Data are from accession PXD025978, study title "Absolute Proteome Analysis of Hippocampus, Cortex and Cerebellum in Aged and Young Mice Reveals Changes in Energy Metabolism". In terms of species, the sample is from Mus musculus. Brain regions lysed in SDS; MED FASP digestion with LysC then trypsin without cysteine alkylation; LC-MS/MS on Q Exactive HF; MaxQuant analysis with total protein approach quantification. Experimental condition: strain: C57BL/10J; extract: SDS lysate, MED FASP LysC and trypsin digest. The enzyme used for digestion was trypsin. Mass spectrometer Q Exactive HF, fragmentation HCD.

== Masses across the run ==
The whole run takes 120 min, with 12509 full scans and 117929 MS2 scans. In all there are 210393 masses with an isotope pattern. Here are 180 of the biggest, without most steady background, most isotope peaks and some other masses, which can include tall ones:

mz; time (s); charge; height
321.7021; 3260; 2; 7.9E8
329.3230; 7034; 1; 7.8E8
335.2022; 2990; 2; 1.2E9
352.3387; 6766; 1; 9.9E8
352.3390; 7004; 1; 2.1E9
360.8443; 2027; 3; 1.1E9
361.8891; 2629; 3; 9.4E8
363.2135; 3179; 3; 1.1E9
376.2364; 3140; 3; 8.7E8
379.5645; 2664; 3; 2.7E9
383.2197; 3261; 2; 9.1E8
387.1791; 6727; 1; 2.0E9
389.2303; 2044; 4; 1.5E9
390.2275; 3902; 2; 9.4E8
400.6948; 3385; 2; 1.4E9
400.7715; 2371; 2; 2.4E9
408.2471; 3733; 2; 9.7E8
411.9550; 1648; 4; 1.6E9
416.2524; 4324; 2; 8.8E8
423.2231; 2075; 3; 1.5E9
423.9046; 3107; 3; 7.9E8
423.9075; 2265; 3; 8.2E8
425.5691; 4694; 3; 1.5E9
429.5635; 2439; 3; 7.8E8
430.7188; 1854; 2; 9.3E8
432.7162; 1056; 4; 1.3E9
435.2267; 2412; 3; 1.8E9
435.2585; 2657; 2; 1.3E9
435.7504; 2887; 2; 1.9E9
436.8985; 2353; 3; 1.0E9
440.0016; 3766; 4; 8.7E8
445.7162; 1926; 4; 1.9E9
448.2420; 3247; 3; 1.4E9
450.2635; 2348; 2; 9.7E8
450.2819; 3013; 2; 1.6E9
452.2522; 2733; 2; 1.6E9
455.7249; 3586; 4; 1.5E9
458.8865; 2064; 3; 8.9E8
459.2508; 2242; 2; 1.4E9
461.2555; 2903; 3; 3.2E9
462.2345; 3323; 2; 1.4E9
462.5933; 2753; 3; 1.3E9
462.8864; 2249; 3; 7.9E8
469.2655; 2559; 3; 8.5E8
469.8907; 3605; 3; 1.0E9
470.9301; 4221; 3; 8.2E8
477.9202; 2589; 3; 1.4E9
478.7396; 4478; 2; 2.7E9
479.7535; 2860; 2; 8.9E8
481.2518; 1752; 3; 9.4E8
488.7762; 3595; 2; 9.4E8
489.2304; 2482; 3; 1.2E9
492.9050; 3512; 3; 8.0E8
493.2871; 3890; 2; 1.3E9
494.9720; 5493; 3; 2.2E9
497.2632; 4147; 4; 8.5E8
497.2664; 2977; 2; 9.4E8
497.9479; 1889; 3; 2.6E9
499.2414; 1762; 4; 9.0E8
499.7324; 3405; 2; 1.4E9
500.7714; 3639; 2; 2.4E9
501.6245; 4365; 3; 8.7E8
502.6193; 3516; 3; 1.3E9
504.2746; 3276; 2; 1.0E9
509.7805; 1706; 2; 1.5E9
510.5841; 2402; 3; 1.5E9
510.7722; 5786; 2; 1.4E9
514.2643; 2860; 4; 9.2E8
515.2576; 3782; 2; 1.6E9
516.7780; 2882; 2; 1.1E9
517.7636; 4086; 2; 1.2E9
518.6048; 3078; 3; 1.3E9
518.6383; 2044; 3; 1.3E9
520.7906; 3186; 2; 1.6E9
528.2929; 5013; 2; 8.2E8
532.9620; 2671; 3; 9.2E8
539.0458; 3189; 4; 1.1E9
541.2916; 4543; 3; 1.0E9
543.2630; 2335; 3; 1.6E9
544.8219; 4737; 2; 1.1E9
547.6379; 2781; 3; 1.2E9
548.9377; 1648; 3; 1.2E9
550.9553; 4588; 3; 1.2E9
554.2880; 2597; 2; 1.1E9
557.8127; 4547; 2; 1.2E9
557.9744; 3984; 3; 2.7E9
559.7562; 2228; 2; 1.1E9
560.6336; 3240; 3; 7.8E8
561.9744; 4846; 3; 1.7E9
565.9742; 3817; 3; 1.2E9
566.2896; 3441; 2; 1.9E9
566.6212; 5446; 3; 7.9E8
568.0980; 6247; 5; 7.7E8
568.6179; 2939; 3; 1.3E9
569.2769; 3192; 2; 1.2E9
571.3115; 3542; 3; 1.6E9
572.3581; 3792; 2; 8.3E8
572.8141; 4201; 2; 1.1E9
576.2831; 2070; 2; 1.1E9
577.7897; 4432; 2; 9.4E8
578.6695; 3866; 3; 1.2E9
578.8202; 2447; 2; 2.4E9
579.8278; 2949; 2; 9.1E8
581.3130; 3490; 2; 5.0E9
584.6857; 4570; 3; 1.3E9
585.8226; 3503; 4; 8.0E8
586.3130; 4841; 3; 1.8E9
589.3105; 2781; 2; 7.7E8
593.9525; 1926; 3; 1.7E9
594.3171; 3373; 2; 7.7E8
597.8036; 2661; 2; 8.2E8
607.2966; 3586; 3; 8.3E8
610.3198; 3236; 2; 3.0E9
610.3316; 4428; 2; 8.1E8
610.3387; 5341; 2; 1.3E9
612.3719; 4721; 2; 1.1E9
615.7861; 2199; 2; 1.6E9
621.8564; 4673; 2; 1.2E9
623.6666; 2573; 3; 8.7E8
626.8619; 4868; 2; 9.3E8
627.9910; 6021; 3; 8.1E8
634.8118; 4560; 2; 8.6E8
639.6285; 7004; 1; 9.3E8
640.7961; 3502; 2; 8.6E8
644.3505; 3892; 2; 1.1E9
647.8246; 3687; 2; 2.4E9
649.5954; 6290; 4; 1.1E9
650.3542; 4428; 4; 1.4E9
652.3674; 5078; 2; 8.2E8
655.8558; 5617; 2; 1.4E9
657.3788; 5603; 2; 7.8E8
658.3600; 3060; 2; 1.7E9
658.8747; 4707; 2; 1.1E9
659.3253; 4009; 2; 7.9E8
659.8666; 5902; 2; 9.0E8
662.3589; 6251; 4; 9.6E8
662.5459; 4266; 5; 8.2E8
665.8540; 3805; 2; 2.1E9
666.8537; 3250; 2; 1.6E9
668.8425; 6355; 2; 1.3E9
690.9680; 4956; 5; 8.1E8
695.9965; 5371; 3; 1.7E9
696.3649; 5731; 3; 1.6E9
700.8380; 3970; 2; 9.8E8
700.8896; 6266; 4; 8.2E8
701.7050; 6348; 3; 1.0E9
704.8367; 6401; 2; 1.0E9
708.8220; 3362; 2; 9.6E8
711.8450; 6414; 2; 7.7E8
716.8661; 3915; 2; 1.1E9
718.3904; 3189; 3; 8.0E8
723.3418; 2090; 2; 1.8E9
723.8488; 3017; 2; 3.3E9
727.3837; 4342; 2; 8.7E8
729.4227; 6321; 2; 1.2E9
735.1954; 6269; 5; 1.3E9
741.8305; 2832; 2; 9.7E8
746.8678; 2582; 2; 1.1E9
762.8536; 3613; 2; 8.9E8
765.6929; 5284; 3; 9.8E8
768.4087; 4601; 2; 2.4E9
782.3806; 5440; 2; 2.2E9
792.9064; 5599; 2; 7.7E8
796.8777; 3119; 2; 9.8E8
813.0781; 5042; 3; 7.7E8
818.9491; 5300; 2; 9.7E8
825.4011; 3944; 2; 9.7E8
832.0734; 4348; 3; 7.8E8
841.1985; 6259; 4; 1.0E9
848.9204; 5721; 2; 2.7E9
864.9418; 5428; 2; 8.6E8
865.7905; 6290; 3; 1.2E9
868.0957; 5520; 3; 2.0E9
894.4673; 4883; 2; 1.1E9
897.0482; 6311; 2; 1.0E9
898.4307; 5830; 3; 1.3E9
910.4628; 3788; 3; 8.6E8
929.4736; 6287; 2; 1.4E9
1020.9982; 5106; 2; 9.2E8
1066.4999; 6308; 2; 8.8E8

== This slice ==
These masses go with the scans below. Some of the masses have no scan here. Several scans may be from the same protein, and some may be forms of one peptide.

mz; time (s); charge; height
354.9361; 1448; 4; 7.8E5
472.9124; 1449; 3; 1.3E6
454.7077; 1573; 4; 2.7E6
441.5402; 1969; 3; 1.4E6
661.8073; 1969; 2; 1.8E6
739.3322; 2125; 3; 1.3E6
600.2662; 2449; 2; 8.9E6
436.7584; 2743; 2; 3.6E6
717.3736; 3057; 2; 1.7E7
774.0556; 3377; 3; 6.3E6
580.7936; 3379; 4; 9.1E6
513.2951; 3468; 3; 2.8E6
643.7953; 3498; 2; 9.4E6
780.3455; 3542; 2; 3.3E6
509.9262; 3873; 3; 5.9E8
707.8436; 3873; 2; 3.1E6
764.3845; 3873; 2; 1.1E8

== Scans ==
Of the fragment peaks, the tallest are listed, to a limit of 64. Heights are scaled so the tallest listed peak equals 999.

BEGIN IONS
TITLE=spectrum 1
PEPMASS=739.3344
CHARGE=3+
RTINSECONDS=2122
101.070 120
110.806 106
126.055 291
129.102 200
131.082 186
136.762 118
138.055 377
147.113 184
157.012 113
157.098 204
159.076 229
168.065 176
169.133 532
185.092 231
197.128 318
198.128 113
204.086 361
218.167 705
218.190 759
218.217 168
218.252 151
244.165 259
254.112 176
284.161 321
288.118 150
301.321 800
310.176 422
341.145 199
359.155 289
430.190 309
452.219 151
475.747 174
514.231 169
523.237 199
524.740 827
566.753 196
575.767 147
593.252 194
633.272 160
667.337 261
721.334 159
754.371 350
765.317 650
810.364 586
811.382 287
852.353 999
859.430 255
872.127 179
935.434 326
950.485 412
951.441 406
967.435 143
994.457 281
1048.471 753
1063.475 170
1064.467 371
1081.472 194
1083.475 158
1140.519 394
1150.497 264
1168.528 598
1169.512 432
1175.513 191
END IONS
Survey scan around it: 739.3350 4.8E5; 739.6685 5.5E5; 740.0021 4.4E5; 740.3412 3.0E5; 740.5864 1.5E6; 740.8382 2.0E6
Best hit: ASSSYRGTPSSSPVSPQES(+79.97)PK
Reliability: 98%
Next best: none in contention
Peak annotations: 852.353 y7 | 524.740 y9^2+ | 1048.471 y9 | 765.317 y6 | 1168.528 b12 | 169.133 internal-PV-CO | 950.485 y9-H3PO4 | 1064.467 b11-NH3 | 754.371 y7-H3PO4 | 284.161 internal-SPV | 197.128 internal-PV | 359.155 internal-PSSS | 994.457 b10 | 667.337 y6-H3PO4 | 244.165 y2 | 185.092 internal-PS | 159.076 b2 | 157.098 y3-H3PO4^2+ | 129.102 y1-H2O | 131.082 a2 | 147.113 y1 | 475.747 y9-H3PO4^2+ | 1063.475 b11-H2O | 101.070 Imm-Q

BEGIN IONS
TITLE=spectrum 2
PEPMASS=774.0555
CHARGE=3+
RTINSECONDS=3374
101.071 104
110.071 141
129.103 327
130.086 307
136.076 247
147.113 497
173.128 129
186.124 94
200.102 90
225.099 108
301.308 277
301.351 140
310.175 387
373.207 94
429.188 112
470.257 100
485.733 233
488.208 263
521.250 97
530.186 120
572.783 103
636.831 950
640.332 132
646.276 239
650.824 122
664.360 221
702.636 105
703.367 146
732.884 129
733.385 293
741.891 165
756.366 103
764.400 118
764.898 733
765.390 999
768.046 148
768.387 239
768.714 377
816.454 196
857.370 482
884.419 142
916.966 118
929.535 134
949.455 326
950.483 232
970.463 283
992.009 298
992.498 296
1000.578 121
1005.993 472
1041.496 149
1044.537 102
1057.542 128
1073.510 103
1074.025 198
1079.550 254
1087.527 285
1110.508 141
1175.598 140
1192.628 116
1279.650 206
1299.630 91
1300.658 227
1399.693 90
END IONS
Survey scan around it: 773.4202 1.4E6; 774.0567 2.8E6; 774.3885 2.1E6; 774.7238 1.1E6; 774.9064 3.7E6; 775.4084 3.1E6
Best hit: RESDGTPGGLASLENERQIYK
Reliability: 99%
Next best: none in contention
Peak annotations: 147.113 y1 | 857.370 b9 | 1005.993 b19^2+ | 310.175 y2 | 129.103 y1-H2O | 949.455 b18^2+ | 130.086 y1-NH3 | 1087.527 b20^2+ | 970.463 b10 | 488.208 b4 | 1079.550 y8 | 136.076 Imm-Y | 646.276 b6 | 768.387 parent-NH3^3+ | 485.733 b10^2+ | 1279.650 y10 | 1074.025 y20-NH3^2+ | 1041.496 b11 | 768.046 parent-H2O^3+ | 1110.508 b12-H2O | 1175.598 y9-NH3 | 640.332 y10^2+ | 916.966 y17^2+ | 1192.628 y9 | 429.188 b9^2+ | 101.071 Imm-Q | 1073.510 y20-H2O^2+ | 521.250 b11^2+

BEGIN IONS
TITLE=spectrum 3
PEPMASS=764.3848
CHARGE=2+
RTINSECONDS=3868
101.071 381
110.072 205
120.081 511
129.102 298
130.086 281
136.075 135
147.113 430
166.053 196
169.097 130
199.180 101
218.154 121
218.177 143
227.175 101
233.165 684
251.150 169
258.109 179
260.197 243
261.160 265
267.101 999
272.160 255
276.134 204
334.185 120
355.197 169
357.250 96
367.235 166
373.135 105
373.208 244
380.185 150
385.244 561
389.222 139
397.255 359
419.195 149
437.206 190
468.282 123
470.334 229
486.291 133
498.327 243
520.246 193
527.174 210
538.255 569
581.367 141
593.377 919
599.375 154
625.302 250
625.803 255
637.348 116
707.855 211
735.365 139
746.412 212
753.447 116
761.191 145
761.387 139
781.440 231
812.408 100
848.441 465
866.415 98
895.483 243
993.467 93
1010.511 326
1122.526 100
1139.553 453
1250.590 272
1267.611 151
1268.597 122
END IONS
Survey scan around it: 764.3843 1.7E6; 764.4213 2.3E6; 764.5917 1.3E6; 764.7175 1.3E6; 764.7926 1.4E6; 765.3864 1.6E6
Best hit: LFQEDNGMPVHLK
Reliability: 99%
Next best: none in contention
Peak annotations: 593.377 y5 | 233.165 a2 | 120.081 Imm-F | 1139.553 y10 | 147.113 y1 | 101.071 Imm-Q | 397.255 y3 | 1010.511 y9 | 129.102 y1-H2O | 130.086 y1-NH3 | 1250.590 y11-NH3 | 261.160 b2 | 625.803 y11-NH3^2+ | 625.302 y11-H2O^2+ | 260.197 y2 | 895.483 y8 | 781.440 y7 | 110.072 Imm-H | 276.134 internal-FQ | 258.109 internal-QE | 251.150 internal-HL | 1267.611 y11 | 389.222 b3 | 334.185 internal-PVH | 373.135 internal-QED | 1122.526 y10-NH3

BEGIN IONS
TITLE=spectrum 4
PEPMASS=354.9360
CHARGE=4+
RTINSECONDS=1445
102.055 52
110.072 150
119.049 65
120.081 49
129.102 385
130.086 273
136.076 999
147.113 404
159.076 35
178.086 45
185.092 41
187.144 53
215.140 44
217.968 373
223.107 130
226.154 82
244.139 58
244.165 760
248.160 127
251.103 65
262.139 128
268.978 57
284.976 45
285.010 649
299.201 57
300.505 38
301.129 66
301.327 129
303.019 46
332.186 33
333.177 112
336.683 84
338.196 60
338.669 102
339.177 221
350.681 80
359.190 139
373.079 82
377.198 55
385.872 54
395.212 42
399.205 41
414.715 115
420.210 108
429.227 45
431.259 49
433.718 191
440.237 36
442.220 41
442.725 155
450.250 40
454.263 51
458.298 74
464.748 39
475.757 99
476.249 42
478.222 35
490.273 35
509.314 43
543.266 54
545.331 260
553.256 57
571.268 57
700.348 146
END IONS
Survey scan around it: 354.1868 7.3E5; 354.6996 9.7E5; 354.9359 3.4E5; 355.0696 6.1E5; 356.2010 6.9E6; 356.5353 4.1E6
Best hit: GYRSVHPSLSADK
Reliability: 99%
Next best: none in contention
Peak annotations: 136.076 Imm-Y | 147.113 y1 | 129.102 y1-H2O | 130.086 y1-NH3 | 433.718 b8-H2O^2+ | 442.725 b8^2+ | 110.072 Imm-H | 700.348 b6 | 359.190 y7^2+ | 262.139 y2 | 333.177 y3 | 420.210 y4 | 350.681 b6^2+ | 571.268 internal-PSLSAD | 377.198 b3 | 385.872 b11^3+ | 399.205 b7^2+

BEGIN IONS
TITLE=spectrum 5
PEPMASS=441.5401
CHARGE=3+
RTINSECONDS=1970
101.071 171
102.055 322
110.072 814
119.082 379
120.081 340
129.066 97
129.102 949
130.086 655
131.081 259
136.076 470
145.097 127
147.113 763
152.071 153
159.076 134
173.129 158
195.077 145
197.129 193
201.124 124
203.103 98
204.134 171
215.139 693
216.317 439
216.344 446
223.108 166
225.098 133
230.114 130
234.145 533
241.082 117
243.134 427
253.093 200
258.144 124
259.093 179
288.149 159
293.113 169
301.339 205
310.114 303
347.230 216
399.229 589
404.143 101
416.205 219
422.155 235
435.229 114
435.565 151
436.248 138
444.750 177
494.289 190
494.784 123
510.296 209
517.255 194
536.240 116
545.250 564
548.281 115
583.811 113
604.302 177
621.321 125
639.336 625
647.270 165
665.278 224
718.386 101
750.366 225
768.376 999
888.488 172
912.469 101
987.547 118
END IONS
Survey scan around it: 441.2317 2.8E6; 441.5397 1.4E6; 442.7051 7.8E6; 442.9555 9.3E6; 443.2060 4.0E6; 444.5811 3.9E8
Best hit: RMQEIEEMEK
Reliability: 99%
Next best: none in contention
Peak annotations: 129.102 y1-H2O | 147.113 y1 | 130.086 y1-NH3 | 545.250 b4 | 102.055 Imm-E | 665.278 y5 | 416.205 b3 | 517.255 a4 | 101.071 Imm-Q | 647.270 y5-H2O | 288.149 b2 | 258.144 y2-H2O | 536.240 y4

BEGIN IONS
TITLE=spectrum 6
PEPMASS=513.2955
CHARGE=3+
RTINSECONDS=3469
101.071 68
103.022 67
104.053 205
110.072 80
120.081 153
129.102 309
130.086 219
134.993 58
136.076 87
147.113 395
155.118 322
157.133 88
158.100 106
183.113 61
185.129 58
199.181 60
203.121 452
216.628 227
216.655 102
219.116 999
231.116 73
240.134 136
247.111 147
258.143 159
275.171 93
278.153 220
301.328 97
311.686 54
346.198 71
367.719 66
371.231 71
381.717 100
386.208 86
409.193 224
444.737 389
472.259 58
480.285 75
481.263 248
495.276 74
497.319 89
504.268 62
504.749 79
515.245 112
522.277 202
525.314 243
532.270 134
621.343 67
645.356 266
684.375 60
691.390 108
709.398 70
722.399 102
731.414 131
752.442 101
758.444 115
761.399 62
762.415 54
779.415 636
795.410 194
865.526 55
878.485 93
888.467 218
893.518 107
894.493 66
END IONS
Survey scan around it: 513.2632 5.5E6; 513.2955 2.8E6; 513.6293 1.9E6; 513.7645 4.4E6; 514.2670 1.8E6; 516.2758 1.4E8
Best hit: PRLSAPSALLQEQK
Reliability: 99%
Next best: none in contention
Peak annotations: 147.113 y1 | 129.102 y1-H2O | 645.356 y5 | 525.314 b5 | 130.086 y1-NH3 | 258.143 y2-NH3 | 532.270 y4 | 758.444 y6 | 515.245 y4-NH3 | 691.390 b7-H2O | 893.518 b9 | 381.717 b8-H2O^2+ | 275.171 y2 | 497.319 a5 | 346.198 b7-H2O^2+ | 709.398 b7 | 101.071 Imm-Q | 865.526 a9 | 311.686 b6^2+

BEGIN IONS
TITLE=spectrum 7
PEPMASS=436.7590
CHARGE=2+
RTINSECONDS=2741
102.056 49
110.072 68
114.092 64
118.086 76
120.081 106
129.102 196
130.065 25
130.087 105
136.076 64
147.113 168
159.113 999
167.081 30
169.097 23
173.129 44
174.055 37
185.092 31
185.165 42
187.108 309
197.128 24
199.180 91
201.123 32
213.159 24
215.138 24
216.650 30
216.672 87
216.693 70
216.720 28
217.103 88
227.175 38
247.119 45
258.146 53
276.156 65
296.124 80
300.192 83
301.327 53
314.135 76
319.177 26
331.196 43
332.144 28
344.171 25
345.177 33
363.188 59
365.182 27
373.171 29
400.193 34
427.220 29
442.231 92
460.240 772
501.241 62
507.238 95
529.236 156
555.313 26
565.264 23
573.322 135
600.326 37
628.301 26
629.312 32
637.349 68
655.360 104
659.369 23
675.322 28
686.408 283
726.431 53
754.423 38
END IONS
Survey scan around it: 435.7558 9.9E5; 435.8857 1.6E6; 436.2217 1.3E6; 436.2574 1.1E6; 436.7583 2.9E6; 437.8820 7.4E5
Best hit: SVLLPSEK
Reliability: 99%
Next best: none in contention
Peak annotations: 159.113 a2 | 460.240 y4 | 187.108 b2 | 686.408 y6 | 129.102 y1-H2O | 147.113 y1 | 573.322 y5 | 130.087 y1-NH3 | 442.231 y4-H2O | 199.180 internal-LL-CO | 300.192 b3 | 296.124 internal-PSE-H2O | 314.135 internal-PSE | 276.156 y2 | 363.188 y3 | 258.146 y2-H2O | 102.056 Imm-E | 185.165 internal-VL-CO | 227.175 internal-LL | 345.177 y3-H2O | 185.092 internal-PS | 167.081 internal-PS-H2O | 427.220 internal-LPSE | 555.313 y5-H2O | 213.159 internal-VL | 169.097 b2-H2O

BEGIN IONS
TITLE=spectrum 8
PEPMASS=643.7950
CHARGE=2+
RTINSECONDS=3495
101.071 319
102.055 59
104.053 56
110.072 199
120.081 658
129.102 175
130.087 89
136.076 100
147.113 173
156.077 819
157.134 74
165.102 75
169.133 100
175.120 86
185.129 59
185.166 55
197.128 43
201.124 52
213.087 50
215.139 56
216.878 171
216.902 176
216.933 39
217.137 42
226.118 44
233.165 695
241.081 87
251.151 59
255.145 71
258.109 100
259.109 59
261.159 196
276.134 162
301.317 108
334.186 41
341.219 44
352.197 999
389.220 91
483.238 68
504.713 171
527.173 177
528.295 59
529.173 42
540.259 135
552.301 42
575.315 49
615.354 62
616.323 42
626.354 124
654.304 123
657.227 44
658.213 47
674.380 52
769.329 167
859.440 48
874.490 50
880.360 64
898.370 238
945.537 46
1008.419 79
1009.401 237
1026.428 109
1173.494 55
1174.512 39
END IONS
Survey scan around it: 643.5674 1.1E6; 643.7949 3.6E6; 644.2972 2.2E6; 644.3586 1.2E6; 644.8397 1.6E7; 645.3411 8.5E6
Relative to scan 3, this peptide measures about 241.18 Da lighter. The peaks in common include that scan's b2 and b3. Moved by the same mass: scan 3's y3 to 156.077 (y1 here), y5 to 352.197 (y3 here), y7 to 540.259 (y5 here), y8 to 654.304 (y6 here), y9 to 769.329 (y7 here).
Best hit: LFQEDNGMPVH
Reliability: 99%
Next best: none in contention
Peak annotations: 352.197 y3 | 156.077 y1 | 233.165 a2 | 120.081 Imm-F | 101.071 Imm-Q | 898.370 y8 | 1009.401 y9-NH3 | 110.072 Imm-H | 261.159 b2 | 504.713 y9-H2O^2+ | 769.329 y7 | 276.134 internal-FQ | 540.259 y5 | 654.304 y6 | 1026.428 y9 | 169.133 internal-PV-CO | 258.109 internal-QE | 389.220 b3 | 1008.419 y9-H2O | 255.145 y2 | 483.238 y4 | 880.360 y8-H2O | 102.055 Imm-E | 104.053 Imm-M | 1173.494 y10 | 197.128 internal-PV | 334.186 y3-H2O

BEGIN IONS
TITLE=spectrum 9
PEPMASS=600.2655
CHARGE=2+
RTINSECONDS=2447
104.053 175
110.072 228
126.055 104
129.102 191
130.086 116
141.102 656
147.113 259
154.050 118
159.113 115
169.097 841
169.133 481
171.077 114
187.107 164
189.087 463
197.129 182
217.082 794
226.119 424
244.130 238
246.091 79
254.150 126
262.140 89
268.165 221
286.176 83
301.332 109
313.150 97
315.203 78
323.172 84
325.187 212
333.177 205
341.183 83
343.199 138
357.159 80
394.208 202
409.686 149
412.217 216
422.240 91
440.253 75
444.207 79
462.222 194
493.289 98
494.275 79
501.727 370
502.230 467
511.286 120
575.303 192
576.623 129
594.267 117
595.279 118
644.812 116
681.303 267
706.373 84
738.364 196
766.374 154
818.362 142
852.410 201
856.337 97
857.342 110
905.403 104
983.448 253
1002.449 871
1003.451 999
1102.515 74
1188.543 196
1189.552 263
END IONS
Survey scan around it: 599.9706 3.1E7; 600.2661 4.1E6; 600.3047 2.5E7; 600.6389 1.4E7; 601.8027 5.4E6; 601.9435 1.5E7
Best hit: SEMNYIEGEK
Reliability: 99%
Next best: none in contention
Peak annotations: 217.082 b2 | 189.087 a2 | 147.113 y1 | 983.448 y8 | 333.177 y3 | 852.410 y7 | 738.364 y6 | 462.222 y4 | 575.303 y5 | 129.102 y1-H2O | 104.053 Imm-M | 130.086 y1-NH3 | 444.207 y4-H2O
Apparently also in the isolation window: APVGSVVSVPSHSSASSDK/3 at m/z 599.97, with 169.097 b2 | 262.140 y2 | 268.165 b3 | 325.187 b4 | 412.217 b5 | 511.286 b6 | 681.303 y7 | 818.362 y8 | 1002.449 y10 | 1188.543 y12

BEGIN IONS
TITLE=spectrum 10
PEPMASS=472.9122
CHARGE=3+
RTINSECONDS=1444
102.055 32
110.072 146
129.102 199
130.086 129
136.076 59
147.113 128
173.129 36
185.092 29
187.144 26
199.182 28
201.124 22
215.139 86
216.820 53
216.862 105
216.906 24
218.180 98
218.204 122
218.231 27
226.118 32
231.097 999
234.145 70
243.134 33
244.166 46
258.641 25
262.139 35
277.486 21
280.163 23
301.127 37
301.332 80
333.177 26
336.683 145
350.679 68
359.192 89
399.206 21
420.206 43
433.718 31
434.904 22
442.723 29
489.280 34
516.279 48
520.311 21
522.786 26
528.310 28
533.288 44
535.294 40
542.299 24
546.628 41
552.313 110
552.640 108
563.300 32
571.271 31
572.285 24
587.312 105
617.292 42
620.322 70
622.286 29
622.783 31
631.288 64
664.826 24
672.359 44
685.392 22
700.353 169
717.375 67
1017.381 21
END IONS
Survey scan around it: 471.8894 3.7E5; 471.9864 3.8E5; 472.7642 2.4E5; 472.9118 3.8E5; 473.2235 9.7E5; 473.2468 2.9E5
Same neutral mass as scan 4, at another charge and at about the same time. The peaks in common include that scan's b6^2+, b7^2+, b8^2+, y1, y2, y3, y4 and y7^2+.
Best hit: GYRSVHPSLSADK
Reliability: 99%
Next best: none in contention
Peak annotations: 129.102 y1-H2O | 700.353 b6 | 110.072 Imm-H | 130.086 y1-NH3 | 147.113 y1 | 359.192 y7^2+ | 620.322 y6 | 350.679 b6^2+ | 717.375 y7 | 136.076 Imm-Y | 672.359 a6 | 533.288 y5 | 420.206 y4 | 535.294 a5 | 262.139 y2 | 563.300 b5 | 571.271 internal-PSLSAD | 433.718 b8-H2O^2+ | 442.723 b8^2+ | 333.177 y3 | 258.641 y5-NH3^2+ | 399.206 b7^2+

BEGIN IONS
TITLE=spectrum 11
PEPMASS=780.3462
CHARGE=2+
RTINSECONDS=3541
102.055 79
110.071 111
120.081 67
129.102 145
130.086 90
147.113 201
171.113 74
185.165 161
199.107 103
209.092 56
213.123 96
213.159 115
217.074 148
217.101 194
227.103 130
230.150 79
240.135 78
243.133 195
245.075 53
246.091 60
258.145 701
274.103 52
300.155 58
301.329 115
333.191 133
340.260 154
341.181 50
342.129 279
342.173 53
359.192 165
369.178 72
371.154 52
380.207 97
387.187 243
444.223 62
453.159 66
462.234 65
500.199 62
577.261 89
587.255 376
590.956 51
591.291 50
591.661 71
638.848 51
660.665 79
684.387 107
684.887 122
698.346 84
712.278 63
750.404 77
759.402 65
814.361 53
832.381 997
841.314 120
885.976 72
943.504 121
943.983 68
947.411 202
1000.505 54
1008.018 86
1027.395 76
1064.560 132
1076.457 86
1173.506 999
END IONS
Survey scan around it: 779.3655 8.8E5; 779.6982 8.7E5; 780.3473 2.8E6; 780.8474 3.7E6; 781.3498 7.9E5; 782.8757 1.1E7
Best hit: SGLEPEDPSADEWK
Reliability: 99%
Next best: none in contention
Peak annotations: 1173.506 y10 | 832.381 y7 | 258.145 b3 | 587.255 y10^2+ | 342.129 internal-PED | 387.187 b4 | 947.411 y8 | 147.113 y1 | 243.133 internal-LE | 359.192 a4 | 129.102 y1-H2O | 333.191 y2 | 227.103 internal-EP | 199.107 internal-EP-CO | 130.086 y1-NH3 | 577.261 y4 | 1076.457 y9 | 230.150 a3 | 102.055 Imm-E | 240.135 b3-H2O | 171.113 internal-GL | 369.178 b4-H2O | 462.234 y3 | 444.223 y3-H2O | 500.199 internal-PSADE | 300.155 internal-GLE | 209.092 internal-EP-H2O | 245.075 internal-ED | 274.103 internal-SAD | 371.154 internal-DPSA

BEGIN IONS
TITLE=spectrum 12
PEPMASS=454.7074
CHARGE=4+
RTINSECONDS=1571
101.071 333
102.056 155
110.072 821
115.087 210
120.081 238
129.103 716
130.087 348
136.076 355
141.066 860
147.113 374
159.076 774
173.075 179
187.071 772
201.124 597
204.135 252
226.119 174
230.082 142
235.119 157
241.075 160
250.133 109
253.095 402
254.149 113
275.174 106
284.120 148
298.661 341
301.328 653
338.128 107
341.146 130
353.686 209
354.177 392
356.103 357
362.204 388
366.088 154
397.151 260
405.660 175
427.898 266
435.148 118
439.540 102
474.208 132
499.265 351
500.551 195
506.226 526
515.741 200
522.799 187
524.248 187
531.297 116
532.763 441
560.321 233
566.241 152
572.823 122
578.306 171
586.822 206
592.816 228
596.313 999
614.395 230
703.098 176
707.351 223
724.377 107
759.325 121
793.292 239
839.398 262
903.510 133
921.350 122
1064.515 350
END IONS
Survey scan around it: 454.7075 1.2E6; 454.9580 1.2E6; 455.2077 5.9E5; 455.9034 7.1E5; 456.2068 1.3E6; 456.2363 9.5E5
Best hit: ADLPCHDPQDQPHSAGK
Reliability: 99%
Next best: none in contention
Peak annotations: 596.313 y6 | 110.072 Imm-H | 159.076 a2 | 187.071 b2 | 129.103 y1-H2O | 506.226 y14^3+ | 532.763 y10^2+ | 253.095 internal-HD | 354.177 y7-NH3^2+ | 362.204 y4 | 147.113 y1 | 356.103 internal-CHD | 499.265 y5 | 1064.515 y10 | 130.087 y1-NH3 | 298.661 y6^2+ | 101.071 Imm-Q | 839.398 y8 | 204.135 y2 | 707.351 y7-NH3 | 353.686 y7-H2O^2+ | 524.248 y10-NH3^2+ | 226.119 internal-PQ | 578.306 y6-H2O | 241.075 internal-CH | 235.119 internal-PH | 341.146 internal-DPQ | 250.133 y5^2+ | 724.377 y7 | 338.128 internal-PCH | 275.174 y3 | 439.540 y12^3+

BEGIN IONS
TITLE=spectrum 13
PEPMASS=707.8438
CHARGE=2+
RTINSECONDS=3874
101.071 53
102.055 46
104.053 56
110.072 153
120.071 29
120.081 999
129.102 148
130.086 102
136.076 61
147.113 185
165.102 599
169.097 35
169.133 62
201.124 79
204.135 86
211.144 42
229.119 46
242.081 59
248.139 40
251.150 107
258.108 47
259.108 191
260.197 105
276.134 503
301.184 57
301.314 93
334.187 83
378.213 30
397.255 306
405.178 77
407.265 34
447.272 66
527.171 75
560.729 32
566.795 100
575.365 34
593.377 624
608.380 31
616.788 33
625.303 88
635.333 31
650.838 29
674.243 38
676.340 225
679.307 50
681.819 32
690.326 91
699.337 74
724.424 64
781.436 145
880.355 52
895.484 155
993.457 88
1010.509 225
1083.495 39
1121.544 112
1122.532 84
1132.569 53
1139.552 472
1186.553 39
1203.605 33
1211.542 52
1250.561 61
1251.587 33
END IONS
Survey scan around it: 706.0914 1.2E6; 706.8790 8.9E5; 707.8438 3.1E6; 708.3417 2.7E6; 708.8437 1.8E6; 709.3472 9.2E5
Relative to scan 3, this peptide measures about 113.08 Da lighter. The two peak together, so the shorter may have broken off the longer in the ion source. The peaks in common include that scan's y1, y2, y3, y5, y7, y8, y9 and y10. Moved by the same mass: that scan's b3 to 276.134 (b2 here).
Best hit: FQEDNGMPVHLK
Reliability: 99%
Next best: none in contention
Peak annotations: 120.081 Imm-F | 593.377 y5 | 276.134 b2 | 1139.552 y10 | 397.255 y3 | 1010.509 y9 | 259.108 b2-NH3 | 147.113 y1 | 895.484 y8 | 110.072 Imm-H | 129.102 y1-H2O | 781.436 y7 | 1121.544 y10-H2O | 251.150 internal-HL | 260.197 y2 | 130.086 y1-NH3 | 625.303 y11-H2O^2+ | 1122.532 y10-NH3 | 334.187 internal-PVH | 405.178 b3 | 699.337 parent-NH3^2+ | 447.272 internal-PVHL | 724.424 y6 | 1250.561 b11-H2O | 104.053 Imm-M | 101.071 Imm-Q | 258.108 internal-QE | 102.055 Imm-E | 248.139 a2 | 674.243 b6-NH3

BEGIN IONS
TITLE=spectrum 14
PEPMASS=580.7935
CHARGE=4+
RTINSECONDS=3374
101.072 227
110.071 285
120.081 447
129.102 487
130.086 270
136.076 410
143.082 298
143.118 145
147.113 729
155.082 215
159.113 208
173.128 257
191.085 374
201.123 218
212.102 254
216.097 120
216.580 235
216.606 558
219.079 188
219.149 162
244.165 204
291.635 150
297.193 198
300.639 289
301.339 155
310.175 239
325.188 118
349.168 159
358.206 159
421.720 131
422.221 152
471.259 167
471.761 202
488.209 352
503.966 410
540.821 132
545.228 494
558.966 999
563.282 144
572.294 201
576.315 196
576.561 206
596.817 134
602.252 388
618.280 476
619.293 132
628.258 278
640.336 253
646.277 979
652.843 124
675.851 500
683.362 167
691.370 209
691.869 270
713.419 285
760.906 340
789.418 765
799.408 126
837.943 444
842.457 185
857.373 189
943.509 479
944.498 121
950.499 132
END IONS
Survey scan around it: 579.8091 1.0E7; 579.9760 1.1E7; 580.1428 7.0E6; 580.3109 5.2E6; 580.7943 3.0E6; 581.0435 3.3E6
Same neutral mass as scan 2, in a different charge state and at about the same time. Shared peaks include that scan's b4, b6, b9, y1, y2 and y10^2+.
Best hit: RESDGTPGGLASLENERQIYK
Reliability: 99%
Next best: none in contention
Peak annotations: 558.966 y15^3+ | 646.277 b6 | 789.418 y14^2+ | 147.113 y1 | 675.851 y11^2+ | 545.228 b5 | 129.102 y1-H2O | 618.280 a6 | 837.943 y15^2+ | 136.076 Imm-Y | 488.209 b4 | 760.906 y13^2+ | 130.086 y1-NH3 | 173.128 internal-SL-CO | 212.102 internal-PGG | 640.336 y10^2+ | 310.175 y2 | 101.072 Imm-Q | 201.123 internal-SL | 155.082 internal-PG | 857.373 b9 | 596.817 y9^2+ | 950.499 y7 | 325.188 internal-PGGL

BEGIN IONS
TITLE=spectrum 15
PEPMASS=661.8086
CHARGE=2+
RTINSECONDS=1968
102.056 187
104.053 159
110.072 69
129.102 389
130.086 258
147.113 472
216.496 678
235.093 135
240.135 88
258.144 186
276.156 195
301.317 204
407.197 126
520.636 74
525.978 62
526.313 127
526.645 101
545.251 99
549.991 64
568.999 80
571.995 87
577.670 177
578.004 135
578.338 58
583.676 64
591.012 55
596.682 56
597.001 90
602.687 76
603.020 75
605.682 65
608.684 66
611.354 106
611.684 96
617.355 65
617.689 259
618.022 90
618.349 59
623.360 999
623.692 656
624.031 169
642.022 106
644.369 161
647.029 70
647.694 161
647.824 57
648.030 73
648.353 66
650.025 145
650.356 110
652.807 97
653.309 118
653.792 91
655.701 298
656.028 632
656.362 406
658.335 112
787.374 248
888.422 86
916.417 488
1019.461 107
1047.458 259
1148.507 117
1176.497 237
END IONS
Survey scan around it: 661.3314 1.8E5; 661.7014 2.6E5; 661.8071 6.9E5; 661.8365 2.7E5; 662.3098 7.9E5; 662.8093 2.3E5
Best hit: RMQEIEEMEK
Reliability: 99%
Next best: none in contention
Peak annotations: 916.417 b7 | 147.113 y1 | 129.102 y1-H2O | 1047.458 b8 | 130.086 y1-NH3 | 787.374 b6 | 1176.497 b9 | 276.156 y2 | 102.056 Imm-E | 258.144 y2-H2O | 104.053 Imm-M | 407.197 y3 | 653.309 parent-H2O^2+ isotope | 1148.507 y9-H2O | 658.335 b5 | 1019.461 a8 | 545.251 b4 | 652.807 parent-H2O^2+ | 888.422 a7

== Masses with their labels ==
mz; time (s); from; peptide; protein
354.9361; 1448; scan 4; GYRSVHPSLSADK; Sorbs1
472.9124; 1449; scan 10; GYRSVHPSLSADK; Sorbs1
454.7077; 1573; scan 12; ADLPCHDPQDQPHSAGK; Sorbs1
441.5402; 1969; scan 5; RMQEIEEMEK; Srpk1
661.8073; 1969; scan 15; RMQEIEEMEK; Srpk1
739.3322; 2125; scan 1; ASSSYRGTPSSSPVSPQES(+79.97)PK; Sorbs1
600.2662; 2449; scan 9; SEMNYIEGEK; Sorbs1
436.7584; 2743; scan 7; SVLLPSEK; Sorbs1
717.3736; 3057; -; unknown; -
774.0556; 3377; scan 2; RESDGTPGGLASLENERQIYK; Sorbs1
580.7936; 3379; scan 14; RESDGTPGGLASLENERQIYK; Sorbs1
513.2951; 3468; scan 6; PRLSAPSALLQEQK; Sorbs1
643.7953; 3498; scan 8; LFQEDNGMPVH; Cox7a2
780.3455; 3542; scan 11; SGLEPEDPSADEWK; Sorbs1
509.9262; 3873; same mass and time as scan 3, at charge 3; LFQEDNGMPVHLK; Cox7a2
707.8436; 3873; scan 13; FQEDNGMPVHLK; Cox7a2
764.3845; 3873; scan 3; LFQEDNGMPVHLK; Cox7a2

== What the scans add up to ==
- Scans 1, 2, 4, 6, 7, 9, 10, 11, 12 and 14: 8 peptides of Sorbin and SH3 domain-containing protein 1 (Sorbs1, Q62417). These scans cover residues 44-64, 69-82, 102-114, 270-279, 430-450, 530-551 and 884-900 of its 1290 residues.
- Scans 3, 8 and 13: 3 peptides of Cytochrome c oxidase subunit 7A2, mitochondrial (Cox7a2, P48771). These scans cover residues 34-46 of its 83 residues.